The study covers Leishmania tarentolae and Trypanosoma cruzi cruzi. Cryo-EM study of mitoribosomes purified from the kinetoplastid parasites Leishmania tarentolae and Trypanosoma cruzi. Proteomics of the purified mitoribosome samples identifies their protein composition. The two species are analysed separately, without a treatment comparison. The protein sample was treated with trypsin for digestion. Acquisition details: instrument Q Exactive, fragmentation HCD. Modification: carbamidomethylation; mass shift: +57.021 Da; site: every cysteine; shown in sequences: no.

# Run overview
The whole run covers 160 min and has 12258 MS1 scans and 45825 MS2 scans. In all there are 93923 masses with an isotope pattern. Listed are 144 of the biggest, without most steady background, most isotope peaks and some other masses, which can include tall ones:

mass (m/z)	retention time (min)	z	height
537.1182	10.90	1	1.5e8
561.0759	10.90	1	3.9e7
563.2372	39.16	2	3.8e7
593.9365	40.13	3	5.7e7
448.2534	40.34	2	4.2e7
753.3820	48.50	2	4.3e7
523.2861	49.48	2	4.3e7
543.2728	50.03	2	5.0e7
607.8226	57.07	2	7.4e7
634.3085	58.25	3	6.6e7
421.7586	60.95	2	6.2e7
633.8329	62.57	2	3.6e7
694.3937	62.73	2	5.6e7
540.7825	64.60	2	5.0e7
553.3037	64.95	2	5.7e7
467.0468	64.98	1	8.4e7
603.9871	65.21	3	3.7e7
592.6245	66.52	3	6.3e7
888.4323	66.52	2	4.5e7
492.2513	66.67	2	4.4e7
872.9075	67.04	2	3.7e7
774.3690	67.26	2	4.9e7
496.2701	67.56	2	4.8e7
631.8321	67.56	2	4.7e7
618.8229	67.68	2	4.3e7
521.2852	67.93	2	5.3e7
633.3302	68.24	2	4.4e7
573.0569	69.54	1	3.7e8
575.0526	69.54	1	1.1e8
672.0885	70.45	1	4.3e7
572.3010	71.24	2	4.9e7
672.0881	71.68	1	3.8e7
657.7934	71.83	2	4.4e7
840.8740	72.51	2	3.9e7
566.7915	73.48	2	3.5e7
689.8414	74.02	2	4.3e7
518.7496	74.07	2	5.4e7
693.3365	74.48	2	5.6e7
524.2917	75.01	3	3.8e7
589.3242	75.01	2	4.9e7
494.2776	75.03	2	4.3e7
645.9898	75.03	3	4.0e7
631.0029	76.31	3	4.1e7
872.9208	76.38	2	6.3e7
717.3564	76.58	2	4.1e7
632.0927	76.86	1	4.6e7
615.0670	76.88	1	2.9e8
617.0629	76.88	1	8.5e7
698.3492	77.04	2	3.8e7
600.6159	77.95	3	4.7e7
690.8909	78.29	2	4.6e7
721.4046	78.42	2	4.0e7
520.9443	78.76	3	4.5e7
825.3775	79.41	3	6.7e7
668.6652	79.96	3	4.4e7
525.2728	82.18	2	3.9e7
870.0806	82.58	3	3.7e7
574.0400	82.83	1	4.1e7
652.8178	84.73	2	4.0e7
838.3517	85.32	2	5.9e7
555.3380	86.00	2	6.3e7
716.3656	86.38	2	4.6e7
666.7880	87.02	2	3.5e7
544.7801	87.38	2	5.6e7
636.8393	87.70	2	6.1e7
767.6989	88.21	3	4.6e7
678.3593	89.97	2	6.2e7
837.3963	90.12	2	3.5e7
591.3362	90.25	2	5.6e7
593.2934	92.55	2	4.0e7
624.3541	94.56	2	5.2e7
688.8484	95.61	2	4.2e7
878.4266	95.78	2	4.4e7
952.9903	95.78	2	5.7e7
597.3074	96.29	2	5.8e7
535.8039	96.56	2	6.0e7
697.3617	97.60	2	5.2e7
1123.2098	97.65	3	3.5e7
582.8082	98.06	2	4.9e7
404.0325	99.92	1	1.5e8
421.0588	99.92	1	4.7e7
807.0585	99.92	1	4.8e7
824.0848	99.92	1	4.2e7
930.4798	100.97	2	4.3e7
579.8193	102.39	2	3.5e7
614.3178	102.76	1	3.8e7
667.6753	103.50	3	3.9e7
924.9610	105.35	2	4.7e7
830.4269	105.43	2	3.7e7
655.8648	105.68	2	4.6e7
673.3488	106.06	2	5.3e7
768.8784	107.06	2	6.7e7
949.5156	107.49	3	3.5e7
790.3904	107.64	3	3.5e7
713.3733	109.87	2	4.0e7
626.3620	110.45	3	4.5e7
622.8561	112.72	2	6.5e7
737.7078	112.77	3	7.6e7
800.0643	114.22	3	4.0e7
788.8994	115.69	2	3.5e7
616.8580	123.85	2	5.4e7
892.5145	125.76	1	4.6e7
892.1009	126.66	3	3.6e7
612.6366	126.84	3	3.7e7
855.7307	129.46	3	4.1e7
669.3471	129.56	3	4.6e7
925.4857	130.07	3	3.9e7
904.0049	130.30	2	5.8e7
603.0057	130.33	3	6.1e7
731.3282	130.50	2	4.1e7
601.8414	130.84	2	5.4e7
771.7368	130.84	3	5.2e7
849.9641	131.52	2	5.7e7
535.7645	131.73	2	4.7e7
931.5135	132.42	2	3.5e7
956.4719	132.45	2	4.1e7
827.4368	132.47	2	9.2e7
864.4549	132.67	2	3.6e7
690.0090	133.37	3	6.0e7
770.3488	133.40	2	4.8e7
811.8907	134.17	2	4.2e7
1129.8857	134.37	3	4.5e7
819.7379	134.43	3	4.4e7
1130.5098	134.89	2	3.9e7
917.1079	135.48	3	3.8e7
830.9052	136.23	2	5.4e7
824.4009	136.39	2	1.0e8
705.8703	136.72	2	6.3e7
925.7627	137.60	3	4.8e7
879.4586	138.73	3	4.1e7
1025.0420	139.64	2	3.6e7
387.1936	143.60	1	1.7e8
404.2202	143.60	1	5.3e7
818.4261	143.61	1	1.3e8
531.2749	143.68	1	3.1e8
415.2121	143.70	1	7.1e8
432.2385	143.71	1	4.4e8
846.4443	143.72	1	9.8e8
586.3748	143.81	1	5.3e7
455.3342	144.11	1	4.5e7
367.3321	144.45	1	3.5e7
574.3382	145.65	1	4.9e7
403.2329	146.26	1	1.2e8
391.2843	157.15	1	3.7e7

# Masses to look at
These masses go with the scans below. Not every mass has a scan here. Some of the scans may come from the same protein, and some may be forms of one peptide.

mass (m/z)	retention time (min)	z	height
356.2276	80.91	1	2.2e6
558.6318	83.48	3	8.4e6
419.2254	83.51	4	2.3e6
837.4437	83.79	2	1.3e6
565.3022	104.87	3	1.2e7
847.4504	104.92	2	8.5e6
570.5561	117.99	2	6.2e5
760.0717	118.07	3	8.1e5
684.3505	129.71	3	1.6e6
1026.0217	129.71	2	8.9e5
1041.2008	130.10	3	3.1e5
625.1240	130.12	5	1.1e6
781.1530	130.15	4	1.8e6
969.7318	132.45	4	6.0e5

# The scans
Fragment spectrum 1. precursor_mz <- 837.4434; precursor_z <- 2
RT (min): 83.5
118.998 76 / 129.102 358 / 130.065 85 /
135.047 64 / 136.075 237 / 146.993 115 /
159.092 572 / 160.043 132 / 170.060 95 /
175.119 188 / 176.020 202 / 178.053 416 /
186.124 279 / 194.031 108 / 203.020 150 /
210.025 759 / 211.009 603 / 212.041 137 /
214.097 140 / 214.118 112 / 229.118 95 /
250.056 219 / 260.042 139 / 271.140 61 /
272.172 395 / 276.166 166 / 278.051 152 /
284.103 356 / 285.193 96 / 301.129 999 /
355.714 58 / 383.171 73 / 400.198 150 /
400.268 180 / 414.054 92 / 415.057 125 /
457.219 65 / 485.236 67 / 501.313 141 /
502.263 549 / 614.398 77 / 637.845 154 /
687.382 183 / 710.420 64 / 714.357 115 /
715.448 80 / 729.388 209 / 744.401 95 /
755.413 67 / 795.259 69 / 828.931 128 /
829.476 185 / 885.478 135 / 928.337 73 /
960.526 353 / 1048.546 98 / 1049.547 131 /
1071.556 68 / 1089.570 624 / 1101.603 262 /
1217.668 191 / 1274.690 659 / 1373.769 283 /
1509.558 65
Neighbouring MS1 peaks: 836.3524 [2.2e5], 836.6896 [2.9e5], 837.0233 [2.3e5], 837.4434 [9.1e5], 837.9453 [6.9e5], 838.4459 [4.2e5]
Peptide call: WNVGKEMNTLTKPR
P(correct): 99%
From: Uncharacterized protein (LtaPh_3008400, A0A640KT07)
Annotated peaks:
b2+	301.13
y11+	1274.69
y9+	1089.57
W immonium	159.09
y2+	272.17
b2-NH3+	284.10
y8+	960.53
y12+	1373.77
internal-GK	186.12
y10+	1217.67
y1+	175.12
y12++	687.38
y3+	400.27
y11++	637.85
b3+	400.20
y4+	501.31
precursor-NH3++	828.93
b6+	714.36
internal-NV	214.12
internal-VGK	285.19
y13++	744.40
y6+	715.45
y5+	614.40
b3-NH3+	383.17
y9-H2O+	1071.56
b4+	457.22
internal-NVG	271.14

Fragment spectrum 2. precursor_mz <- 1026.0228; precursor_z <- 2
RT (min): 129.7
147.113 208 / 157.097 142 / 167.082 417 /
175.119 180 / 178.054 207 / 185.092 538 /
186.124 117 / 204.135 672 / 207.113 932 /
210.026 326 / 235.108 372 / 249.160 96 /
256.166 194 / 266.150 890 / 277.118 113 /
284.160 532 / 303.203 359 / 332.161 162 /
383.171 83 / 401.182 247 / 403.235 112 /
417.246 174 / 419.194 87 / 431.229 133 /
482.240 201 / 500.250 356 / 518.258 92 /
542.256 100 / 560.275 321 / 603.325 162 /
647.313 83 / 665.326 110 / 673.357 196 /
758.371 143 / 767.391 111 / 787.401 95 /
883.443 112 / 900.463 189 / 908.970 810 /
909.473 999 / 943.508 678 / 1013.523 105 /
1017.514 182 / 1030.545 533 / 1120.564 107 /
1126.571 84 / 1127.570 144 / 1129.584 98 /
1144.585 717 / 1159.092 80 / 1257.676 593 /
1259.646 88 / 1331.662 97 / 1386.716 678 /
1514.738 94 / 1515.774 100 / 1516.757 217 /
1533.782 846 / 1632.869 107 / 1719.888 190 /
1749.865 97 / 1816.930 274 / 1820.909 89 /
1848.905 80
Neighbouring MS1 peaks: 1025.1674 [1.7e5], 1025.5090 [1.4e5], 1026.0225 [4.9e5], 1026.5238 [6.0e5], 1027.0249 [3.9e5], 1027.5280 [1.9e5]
Peptide call: SFPSVFELNSPSRWNVGK
P(correct): 99%
From: Uncharacterized protein (LtaPh_3008400, A0A640KT07)
Annotated peaks:
y16++ isotope	909.47
a2+	207.11
internal-PSV-H2O	266.15
y13+	1533.78
y16++	908.97
y10+	1144.59
y8+	943.51
y12+	1386.72
y2+	204.14
y11+	1257.68
internal-PS	185.09
y9+	1030.55
internal-PSV	284.16
internal-PS-H2O	167.08
b2+	235.11
y3+	303.20
b5-H2O+	500.25
internal-PSVFE	560.28
y16+	1816.93
b4-H2O+	401.18
y13-NH3+	1516.76
y1+	147.11
internal-PSVFEL	673.36
y15+	1719.89
y16-NH3++	900.46
precursor-NH3++	1017.51
y4+	417.25
y5+	603.33
b3+	332.16
y10-NH3+	1127.57
internal-VG	157.10
internal-FPSV	431.23
y2-H2O+	186.12
internal-FE	277.12
y13++	767.39
b6+	665.33
y14+	1632.87
y9-NH3+	1013.52
y13-H2O+	1515.77
b5+	518.26
b4+	419.19
y10-H2O+	1126.57
b6-H2O+	647.31

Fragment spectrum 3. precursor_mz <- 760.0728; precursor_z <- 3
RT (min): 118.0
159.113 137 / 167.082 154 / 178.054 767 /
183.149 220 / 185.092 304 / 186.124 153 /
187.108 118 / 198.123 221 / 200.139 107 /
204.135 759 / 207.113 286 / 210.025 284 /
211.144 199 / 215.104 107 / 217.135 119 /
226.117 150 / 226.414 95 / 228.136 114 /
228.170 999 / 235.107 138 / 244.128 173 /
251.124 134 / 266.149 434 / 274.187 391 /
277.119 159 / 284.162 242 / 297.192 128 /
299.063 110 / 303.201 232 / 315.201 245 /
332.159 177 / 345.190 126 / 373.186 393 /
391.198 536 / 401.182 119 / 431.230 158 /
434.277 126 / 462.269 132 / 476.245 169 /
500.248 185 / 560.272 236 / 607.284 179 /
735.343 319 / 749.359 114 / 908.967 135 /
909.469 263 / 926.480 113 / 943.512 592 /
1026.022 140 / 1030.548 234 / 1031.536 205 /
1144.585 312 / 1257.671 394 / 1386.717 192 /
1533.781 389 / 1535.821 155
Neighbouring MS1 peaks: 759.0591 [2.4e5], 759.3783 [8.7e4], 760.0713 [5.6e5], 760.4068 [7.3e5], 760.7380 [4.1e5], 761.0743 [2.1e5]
Against scan 2, the neutral mass is about 227.17 Da heavier. Shared peaks include that scan's y3+, y8+, y9+, y10+, y11+, y12+, y13+ and y16++. Moved by the same mass: that scan's b2+ to 462.27 (b4+ here).
Peptide call: VKSFPSVFELNSPSRWNVGK
P(correct): 99%
From: Uncharacterized protein (LtaPh_3008400, A0A640KT07)
Annotated peaks:
b2+	228.17
y2+	204.14
y8+	943.51
internal-PSV-H2O	266.15
y11+	1257.67
y13+	1533.78
y10+	1144.59
y16++ isotope	909.47
b3+	315.20
internal-PSV	284.16
internal-PSVFE	560.27
y9+	1030.55
y3+	303.20
b2-NH3+	211.14
y12+	1386.72
internal-SFP	332.16
internal-FPSV	431.23
y2-H2O+	186.12
y18++	1026.02
y16++	908.97
b4+	462.27
b3-H2O+	297.19
a4+	434.28
y2-NH3+	187.11
y8-NH3+	926.48

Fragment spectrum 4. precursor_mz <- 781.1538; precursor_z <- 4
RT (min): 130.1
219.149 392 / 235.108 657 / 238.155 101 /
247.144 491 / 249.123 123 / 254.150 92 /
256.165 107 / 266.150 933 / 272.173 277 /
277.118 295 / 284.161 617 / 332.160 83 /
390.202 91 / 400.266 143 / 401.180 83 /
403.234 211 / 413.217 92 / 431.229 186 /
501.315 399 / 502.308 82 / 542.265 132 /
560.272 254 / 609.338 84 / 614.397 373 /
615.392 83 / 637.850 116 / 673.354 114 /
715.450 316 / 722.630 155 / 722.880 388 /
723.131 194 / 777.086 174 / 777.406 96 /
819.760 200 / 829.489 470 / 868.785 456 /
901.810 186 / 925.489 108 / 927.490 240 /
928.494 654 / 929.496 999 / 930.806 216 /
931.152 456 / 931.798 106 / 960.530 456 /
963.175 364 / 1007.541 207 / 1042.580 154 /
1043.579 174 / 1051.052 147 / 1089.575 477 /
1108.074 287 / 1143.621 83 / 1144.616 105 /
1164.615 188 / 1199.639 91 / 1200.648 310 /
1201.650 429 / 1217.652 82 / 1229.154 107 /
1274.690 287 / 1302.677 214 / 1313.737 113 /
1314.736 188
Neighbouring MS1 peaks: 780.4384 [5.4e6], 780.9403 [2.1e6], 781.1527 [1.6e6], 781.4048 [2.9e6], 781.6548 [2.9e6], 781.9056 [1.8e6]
Compared with scan 2, the neutral mass is about 1070.56 Da heavier. Recurring here: scan 2's b2+ and b3+. Moved by the same mass, divided by the ion's charge: that scan's y1+ to 1217.65 (y10+ here), y2+ to 1274.69 (y11+ here), y13++ to 1302.68 (y22++ here).
Peptide call: SFPSVFELNSPSRWNVGKEMNTLTKPR
P(correct): 99%
From: Uncharacterized protein (LtaPh_3008400, A0A640KT07)
Annotated peaks:
internal-PSV-H2O	266.15
b2+	235.11
internal-PSV	284.16
internal-VF	247.14
y9+	1089.58
y7+	829.49
y8+	960.53
y22+++	868.79
y10-NH3+ isotope	1201.65
y4+	501.32
internal-VF-CO	219.15
y25++++ isotope	722.88
y5+	614.40
y25+++	963.18
y6+	715.45
y10-NH3+	1200.65
internal-FE	277.12
y11+	1274.69
y19++	1108.07
y2+	272.17
internal-PSVFE	560.27
y24+++	930.81
y22++	1302.68
y17++	1007.54
y21+++	819.76
y25++++ 2nd isotope	723.13
y20++	1164.62
y23+++	901.81
internal-FPSV	431.23
y25++++	722.63
y18++	1051.05
y3+	400.27
internal-FE-CO	249.12
y11++	637.85
internal-PSVFEL	673.35
y21++	1229.15
internal-FEL	390.20
y10++	609.34
b4-H2O+	401.18
b3+	332.16
y10+	1217.65

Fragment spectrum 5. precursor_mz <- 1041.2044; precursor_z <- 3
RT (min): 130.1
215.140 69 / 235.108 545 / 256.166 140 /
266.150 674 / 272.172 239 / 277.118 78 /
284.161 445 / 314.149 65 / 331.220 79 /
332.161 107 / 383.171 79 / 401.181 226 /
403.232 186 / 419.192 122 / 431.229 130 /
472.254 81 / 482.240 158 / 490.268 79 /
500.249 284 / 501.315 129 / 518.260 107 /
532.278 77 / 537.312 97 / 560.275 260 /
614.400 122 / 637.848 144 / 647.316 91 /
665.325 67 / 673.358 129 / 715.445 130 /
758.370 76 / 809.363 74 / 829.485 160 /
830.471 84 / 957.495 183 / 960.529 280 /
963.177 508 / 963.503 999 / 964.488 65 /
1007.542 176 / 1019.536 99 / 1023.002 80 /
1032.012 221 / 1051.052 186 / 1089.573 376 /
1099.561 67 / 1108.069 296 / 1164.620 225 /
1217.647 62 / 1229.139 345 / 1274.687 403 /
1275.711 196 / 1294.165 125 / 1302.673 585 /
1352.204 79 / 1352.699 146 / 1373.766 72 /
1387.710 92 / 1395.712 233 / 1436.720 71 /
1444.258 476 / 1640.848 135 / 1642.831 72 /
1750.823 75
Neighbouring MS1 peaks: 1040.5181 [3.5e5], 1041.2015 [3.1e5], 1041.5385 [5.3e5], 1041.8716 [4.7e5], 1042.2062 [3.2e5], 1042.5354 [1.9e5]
The same neutral mass as scan 4, at another charge and at about the same time. Shared peaks include scan 4's y11+, y11++, y17++, y18++, y19++, y20++, y21++ and y22++.
Peptide call: SFPSVFELNSPSRWNVGKEMNTLTKPR
P(correct): 99%
From: Uncharacterized protein (LtaPh_3008400, A0A640KT07)
Annotated peaks:
internal-PSV-H2O	266.15
y22++	1302.67
b2+	235.11
y25++	1444.26
internal-PSV	284.16
y11+	1274.69
y9+	1089.57
y21++	1229.14
y19++	1108.07
b5-H2O+	500.25
y8+	960.53
internal-PSVFE	560.28
y2+	272.17
y24++	1395.71
b4-H2O+	401.18
y20++	1164.62
y18++	1051.05
y17++	1007.54
y7+	829.49
y23++ isotope	1352.70
y11++	637.85
internal-FPSV	431.23
y6+	715.45
internal-PSVFEL	673.36
y4+	501.32
y22-NH3++	1294.17
b4+	419.19
y5+	614.40
b3+	332.16
b5+	518.26
b6-H2O+	647.32
y8-NH3++	472.25
y23++	1352.20
a5+	490.27
internal-FE	277.12
y12+	1373.77
internal-TL	215.14
y19-NH3++	1099.56
b6+	665.33
b3-H2O+	314.15

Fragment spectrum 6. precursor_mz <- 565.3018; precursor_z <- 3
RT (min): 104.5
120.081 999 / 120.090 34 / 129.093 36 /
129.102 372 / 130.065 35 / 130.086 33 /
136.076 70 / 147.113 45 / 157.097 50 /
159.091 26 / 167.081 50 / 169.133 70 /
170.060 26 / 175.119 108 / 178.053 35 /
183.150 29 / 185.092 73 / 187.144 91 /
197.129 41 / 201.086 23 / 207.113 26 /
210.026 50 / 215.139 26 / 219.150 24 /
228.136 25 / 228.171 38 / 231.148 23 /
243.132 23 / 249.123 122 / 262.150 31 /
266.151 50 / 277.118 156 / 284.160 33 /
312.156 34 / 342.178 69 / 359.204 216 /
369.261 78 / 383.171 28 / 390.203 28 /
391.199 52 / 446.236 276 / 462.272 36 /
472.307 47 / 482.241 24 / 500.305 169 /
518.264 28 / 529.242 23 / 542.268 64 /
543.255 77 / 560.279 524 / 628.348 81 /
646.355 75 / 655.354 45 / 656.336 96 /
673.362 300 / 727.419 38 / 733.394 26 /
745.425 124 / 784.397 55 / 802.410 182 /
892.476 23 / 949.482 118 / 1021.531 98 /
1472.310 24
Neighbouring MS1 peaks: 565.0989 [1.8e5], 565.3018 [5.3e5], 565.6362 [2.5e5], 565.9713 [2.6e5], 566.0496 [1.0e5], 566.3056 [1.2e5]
Compared with scan 3, the neutral mass is about 584.31 Da lighter. Shared peaks include scan 3's b2+ and b4+. Shifted by that mass: scan 3's y8+ to 359.20 (y3+ here), y9+ to 446.24 (y4+ here), y10+ to 560.28 (y5+ here), y11+ to 673.36 (y6+ here), y12+ to 802.41 (y7+ here).
Peptide call: VKSFPSVFELNSPSR
P(correct): 98%
From: Uncharacterized protein (LtaPh_3008400, A0A640KT07)
Annotated peaks:
F immonium	120.08
y5+	560.28
y6+	673.36
y4+	446.24
y3+	359.20
y7+	802.41
internal-FE	277.12
b7+	745.43
internal-FE-CO	249.12
y8+	949.48
y1+	175.12
b9+	1021.53
y6-NH3+	656.34
b6-H2O+	628.35
y5-NH3+	543.26
b6+	646.36
internal-PS	185.09
y3-NH3+	342.18
y5-H2O+	542.27
y7-H2O+	784.40
internal-PS-H2O	167.08
internal-PSV-H2O	266.15
internal-PS-CO	157.10
y6-H2O+	655.35
b7-H2O+	727.42
b2+	228.17
b4+	462.27
internal-PSV	284.16
y2+	262.15
internal-FEL	390.20
internal-EL-CO	215.14
internal-LN	228.14
internal-EL	243.13

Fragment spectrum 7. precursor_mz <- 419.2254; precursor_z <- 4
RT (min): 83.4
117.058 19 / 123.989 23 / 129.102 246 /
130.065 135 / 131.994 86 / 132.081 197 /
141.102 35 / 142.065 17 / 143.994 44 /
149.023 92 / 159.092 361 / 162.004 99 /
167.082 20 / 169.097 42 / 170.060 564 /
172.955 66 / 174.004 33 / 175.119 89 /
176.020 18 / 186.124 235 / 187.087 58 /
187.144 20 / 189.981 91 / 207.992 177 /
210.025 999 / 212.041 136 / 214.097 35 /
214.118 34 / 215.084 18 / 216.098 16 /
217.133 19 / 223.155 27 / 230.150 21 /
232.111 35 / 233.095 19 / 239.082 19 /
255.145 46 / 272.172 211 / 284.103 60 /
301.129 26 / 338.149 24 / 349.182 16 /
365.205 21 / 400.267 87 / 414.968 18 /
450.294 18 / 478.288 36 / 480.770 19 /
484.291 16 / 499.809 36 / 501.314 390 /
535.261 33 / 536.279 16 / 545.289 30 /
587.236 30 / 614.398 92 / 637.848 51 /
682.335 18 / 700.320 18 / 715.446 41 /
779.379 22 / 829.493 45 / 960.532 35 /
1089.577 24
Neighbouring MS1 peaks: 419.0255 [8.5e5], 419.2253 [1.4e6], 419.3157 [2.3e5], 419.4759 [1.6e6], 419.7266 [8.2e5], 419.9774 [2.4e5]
Same neutral mass as scan 1, in a different charge state and at about the same time. The peaks in common include scan 1's y2+, y3+, y4+, y5+, y6+, y8+, y9+ and y11++.
Peptide call: WNVGKEMNTLTKPR
P(correct): 99%
From: Uncharacterized protein (LtaPh_3008400, A0A640KT07)
Annotated peaks:
y4+	501.31
W immonium	159.09
y2+	272.17
y5+	614.40
y1+	175.12
y3+	400.27
b2-NH3+	284.10
y11++	637.85
y2-NH3+	255.15
y7+	829.49
y6+	715.45
y8+	960.53
y9++	545.29
b2+	301.13
y9+	1089.58
y8++	480.77
precursor-NH3++++	414.97
y9-H2O++	536.28
y4-NH3+	484.29

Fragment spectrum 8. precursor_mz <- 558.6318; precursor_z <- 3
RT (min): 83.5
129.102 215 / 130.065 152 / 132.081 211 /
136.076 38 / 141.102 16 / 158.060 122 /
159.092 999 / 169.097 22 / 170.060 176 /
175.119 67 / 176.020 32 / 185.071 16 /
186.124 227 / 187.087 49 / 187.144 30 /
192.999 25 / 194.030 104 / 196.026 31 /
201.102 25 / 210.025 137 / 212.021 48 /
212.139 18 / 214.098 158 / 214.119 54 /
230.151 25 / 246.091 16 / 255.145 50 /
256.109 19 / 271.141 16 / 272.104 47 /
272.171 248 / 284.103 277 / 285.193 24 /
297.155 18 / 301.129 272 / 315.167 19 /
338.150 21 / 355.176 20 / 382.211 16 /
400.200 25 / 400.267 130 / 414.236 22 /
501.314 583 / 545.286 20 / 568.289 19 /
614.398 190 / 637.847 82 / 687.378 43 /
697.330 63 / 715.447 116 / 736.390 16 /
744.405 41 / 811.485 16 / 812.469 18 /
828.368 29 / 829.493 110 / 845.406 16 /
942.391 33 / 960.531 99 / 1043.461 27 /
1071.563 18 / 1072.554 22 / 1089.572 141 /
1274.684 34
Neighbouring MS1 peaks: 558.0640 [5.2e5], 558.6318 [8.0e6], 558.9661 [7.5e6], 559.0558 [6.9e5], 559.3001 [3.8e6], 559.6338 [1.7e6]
The same neutral mass as scan 7, at another charge and at about the same time. The peaks in common include scan 7's y4+, y5+, y6+, y7+, y8+, y9+, y9++ and y11++.
Peptide call: WNVGKEMNTLTKPR
P(correct): 99%
From: Uncharacterized protein (LtaPh_3008400, A0A640KT07)
Annotated peaks:
W immonium	159.09
y4+	501.31
b2-NH3+	284.10
b2+	301.13
y2+	272.17
internal-GK	186.12
y5+	614.40
y9+	1089.57
y3+	400.27
y6+	715.45
y7+	829.49
y8+	960.53
y11++	637.85
y1+	175.12
b6-NH3+	697.33
internal-NV	214.12
y2-NH3+	255.15
y12++	687.38
y13++	744.41
y11+	1274.68
b7-NH3+	828.37
b9-NH3+	1043.46
b3+	400.20
internal-TK	230.15
internal-VGK	285.19
y9-NH3+	1072.55
internal-VGKE	414.24
y9++	545.29
b5-NH3+	568.29
internal-GKE	315.17
internal-GKE-H2O	297.16
internal-TK-H2O	212.14
y9-H2O+	1071.56
y7-NH3+	812.47
internal-NVG	271.14
b7+	845.41
y7-H2O+	811.49
internal-MN	246.09

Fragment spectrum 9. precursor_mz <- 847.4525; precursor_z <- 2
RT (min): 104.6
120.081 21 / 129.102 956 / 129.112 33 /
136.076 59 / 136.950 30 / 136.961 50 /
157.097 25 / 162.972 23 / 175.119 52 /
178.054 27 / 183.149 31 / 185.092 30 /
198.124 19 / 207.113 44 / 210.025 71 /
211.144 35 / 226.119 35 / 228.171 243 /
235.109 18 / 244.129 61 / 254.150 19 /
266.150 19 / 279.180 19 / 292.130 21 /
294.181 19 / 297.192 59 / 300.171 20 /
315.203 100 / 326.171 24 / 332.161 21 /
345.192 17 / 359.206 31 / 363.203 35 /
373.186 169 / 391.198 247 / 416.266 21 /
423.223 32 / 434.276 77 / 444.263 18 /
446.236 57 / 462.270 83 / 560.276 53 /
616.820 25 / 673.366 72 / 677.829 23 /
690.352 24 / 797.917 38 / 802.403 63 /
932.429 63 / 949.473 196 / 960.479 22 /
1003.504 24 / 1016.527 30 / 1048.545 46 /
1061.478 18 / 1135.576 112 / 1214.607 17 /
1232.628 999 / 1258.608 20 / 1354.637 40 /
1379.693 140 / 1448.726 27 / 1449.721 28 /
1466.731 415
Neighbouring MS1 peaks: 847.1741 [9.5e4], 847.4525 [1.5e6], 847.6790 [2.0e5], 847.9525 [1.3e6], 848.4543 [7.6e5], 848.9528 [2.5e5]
The same neutral mass as scan 6, in a different charge state and at about the same time. Shared peaks include that scan's b4+, y1+, y3+, y4+, y5+, y6+, y7+ and y8+.
Peptide call: VKSFPSVFELNSPSR
P(correct): 99%
From: Uncharacterized protein (LtaPh_3008400, A0A640KT07)
Annotated peaks:
y11+	1232.63
y13+	1466.73
b2+	228.17
y8+	949.47
y12+	1379.69
y10+	1135.58
b3+	315.20
b4+	462.27
a4+	434.28
y6+	673.37
y7+	802.40
b3-H2O+	297.19
y4+	446.24
y5+	560.28
y1+	175.12
y9+	1048.55
internal-SF-CO	207.11
y14++	797.92
internal-KSF	363.20
b2-NH3+	211.14
R immonium	129.11
y3+	359.21
internal-PS	185.09
y13-NH3+	1449.72
y13-H2O+	1448.73
internal-PS-CO	157.10
y11++	616.82
y12++	690.35
internal-SFP	332.16
F immonium	120.08
b4-H2O+	444.26
internal-SF	235.11
y11-H2O+	1214.61
internal-KSF-H2O	345.19

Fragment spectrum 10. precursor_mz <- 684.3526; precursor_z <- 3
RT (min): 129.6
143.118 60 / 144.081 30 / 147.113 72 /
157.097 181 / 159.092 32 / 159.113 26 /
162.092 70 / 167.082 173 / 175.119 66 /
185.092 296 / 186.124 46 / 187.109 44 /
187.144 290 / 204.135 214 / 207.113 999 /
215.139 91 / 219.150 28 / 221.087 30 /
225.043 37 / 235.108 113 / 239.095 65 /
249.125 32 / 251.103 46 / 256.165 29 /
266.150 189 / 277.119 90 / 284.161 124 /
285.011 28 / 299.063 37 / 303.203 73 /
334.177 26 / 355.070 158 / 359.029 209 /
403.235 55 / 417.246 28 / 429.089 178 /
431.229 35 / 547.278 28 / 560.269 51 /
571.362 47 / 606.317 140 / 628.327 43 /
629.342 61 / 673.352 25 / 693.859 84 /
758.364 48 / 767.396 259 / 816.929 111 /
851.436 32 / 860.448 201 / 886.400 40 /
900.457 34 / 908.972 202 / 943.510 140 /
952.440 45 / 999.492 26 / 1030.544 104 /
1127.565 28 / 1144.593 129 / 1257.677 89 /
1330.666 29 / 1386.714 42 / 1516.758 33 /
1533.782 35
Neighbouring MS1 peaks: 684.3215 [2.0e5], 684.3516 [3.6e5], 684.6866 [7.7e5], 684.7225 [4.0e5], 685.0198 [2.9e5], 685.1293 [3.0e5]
The same neutral mass as scan 2, at another charge and at about the same time. The peaks in common include scan 2's y8+, y9+, y10+, y11+, y12+, y13+, y13++ and y16++.
Peptide call: SFPSVFELNSPSRWNVGK
P(correct): 99%
From: Uncharacterized protein (LtaPh_3008400, A0A640KT07)
Annotated peaks:
a2+	207.11
internal-PS	185.09
y13++	767.40
y2+	204.14
y16++	908.97
y15++	860.45
internal-PSV-H2O	266.15
internal-VG	157.10
internal-PS-H2O	167.08
y8+	943.51
y16+++	606.32
y10+	1144.59
internal-PSV	284.16
b2+	235.11
y14++	816.93
y9+	1030.54
internal-FE	277.12
y11+	1257.68
y12++	693.86
y3+	303.20
y1+	147.11
y11++	629.34
internal-PSVFE	560.27
y2-H2O+	186.12
y2-NH3+	187.11
y12+	1386.71
internal-FPSV	431.23
y13+	1533.78
y16-NH3++	900.46
y13-NH3+	1516.76
y15-H2O++	851.44
internal-FE-CO	249.13
W immonium	159.09
y4+	417.25
y10-NH3+	1127.57
internal-SVF	334.18
internal-PSVFEL	673.35

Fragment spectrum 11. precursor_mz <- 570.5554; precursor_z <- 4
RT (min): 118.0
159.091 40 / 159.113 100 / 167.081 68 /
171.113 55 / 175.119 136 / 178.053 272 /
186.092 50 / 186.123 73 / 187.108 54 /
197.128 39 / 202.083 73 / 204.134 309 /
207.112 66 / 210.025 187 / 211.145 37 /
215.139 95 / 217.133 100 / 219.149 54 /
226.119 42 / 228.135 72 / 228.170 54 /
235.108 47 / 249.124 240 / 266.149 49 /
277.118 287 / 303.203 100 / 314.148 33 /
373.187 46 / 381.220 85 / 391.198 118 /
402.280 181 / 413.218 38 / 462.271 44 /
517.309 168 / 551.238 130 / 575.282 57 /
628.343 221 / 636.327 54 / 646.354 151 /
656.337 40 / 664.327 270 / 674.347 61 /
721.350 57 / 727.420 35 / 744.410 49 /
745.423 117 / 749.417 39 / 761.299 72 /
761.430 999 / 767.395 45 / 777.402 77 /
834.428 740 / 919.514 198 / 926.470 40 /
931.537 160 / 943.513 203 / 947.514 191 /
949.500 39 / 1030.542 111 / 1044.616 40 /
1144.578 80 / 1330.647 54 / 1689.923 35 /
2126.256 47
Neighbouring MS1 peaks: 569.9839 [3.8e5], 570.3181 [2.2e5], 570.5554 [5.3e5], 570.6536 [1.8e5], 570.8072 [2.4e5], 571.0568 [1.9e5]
Peptide call: VKSFPSVFELNSPSRWNVGK isolated at M+1
P(correct): 90%
From: Uncharacterized protein (LtaPh_3008400, A0A640KT07)
Annotated peaks:
y2+	204.13
b6-H2O+	628.34
y8+	943.51
b6+	646.35
b7+	745.42
y9+	1030.54
y3+	303.20
y10+	1144.58
y2-H2O+	186.12
b2+	228.17
y2-NH3+	187.11
y13++	767.40
b4+	462.27
W immonium	159.09
b2-NH3+	211.15
b7-H2O+	727.42

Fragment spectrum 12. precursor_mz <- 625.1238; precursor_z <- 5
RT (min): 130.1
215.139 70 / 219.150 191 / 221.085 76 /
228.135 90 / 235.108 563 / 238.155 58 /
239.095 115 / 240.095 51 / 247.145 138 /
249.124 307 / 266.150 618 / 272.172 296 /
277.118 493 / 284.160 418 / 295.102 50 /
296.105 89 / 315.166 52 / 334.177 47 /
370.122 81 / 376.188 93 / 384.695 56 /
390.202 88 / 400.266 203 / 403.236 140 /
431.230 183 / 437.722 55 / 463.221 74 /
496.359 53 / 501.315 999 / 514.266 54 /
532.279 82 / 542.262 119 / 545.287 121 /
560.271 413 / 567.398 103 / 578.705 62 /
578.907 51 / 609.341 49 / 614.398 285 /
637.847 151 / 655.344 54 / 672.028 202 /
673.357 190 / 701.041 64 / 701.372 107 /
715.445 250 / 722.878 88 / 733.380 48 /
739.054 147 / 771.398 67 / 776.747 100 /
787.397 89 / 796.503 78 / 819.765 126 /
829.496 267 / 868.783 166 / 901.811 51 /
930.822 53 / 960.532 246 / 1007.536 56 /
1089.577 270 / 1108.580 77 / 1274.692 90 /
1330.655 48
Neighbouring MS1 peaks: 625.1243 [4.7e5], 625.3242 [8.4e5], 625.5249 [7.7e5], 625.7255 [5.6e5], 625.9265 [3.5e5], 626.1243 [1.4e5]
Same neutral mass as scan 4, at another charge and at about the same time. Shared peaks include scan 4's y10++, y11+, y11++, y17++, y21+++, y22+++, y23+++ and y24+++.
Peptide call: SFPSVFELNSPSRWNVGKEMNTLTKPR
P(correct): 99%
From: Uncharacterized protein (LtaPh_3008400, A0A640KT07)
Annotated peaks:
y4+	501.32
internal-PSV-H2O	266.15
b2+	235.11
internal-FE	277.12
internal-PSV	284.16
internal-PSVFE	560.27
internal-FE-CO	249.12
y2+	272.17
y5+	614.40
y9+	1089.58
y7+	829.50
y6+	715.45
y8+	960.53
y3+	400.27
y17+++	672.03
internal-VF-CO	219.15
internal-PSVFEL	673.36
internal-FPSV	431.23
y22+++	868.78
y11++	637.85
y19+++	739.05
internal-VF	247.15
y21+++	819.77
y9++	545.29
y18+++ isotope	701.37
y20+++	776.75
internal-VFE	376.19
internal-LN	228.14
y11+	1274.69
internal-FEL	390.20
internal-SVFE	463.22
internal-TL	215.14
y18+++	701.04
y17++	1007.54
y24+++	930.82
internal-LNS	315.17
y23+++	901.81
y10++	609.34
internal-SVF	334.18

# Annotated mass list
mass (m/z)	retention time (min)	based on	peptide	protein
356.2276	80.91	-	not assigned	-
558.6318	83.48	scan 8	WNVGKEMNTLTKPR	Uncharacterized protein (A0A640KT07)
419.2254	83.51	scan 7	WNVGKEMNTLTKPR	Uncharacterized protein (A0A640KT07)
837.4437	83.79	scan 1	WNVGKEMNTLTKPR	Uncharacterized protein (A0A640KT07)
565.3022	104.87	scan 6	VKSFPSVFELNSPSR	Uncharacterized protein (A0A640KT07)
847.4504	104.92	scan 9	VKSFPSVFELNSPSR	Uncharacterized protein (A0A640KT07)
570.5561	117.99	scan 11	VKSFPSVFELNSPSRWNVGK isolated at M+1	Uncharacterized protein (A0A640KT07)
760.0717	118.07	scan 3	VKSFPSVFELNSPSRWNVGK	Uncharacterized protein (A0A640KT07)
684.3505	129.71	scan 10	SFPSVFELNSPSRWNVGK	Uncharacterized protein (A0A640KT07)
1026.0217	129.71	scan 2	SFPSVFELNSPSRWNVGK	Uncharacterized protein (A0A640KT07)
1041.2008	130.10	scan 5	SFPSVFELNSPSRWNVGKEMNTLTKPR	Uncharacterized protein (A0A640KT07)
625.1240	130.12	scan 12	SFPSVFELNSPSRWNVGKEMNTLTKPR	Uncharacterized protein (A0A640KT07)
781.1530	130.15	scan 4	SFPSVFELNSPSRWNVGKEMNTLTKPR	Uncharacterized protein (A0A640KT07)
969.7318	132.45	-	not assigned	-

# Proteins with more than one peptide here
- Scans 1, 2, 3, 4, 5, 6, 7, 8, 9, 10, 11 and 12: 5 peptides of Uncharacterized protein (LtaPh_3008400, A0A640KT07). These scans cover residues 120-148 of its 173 residues.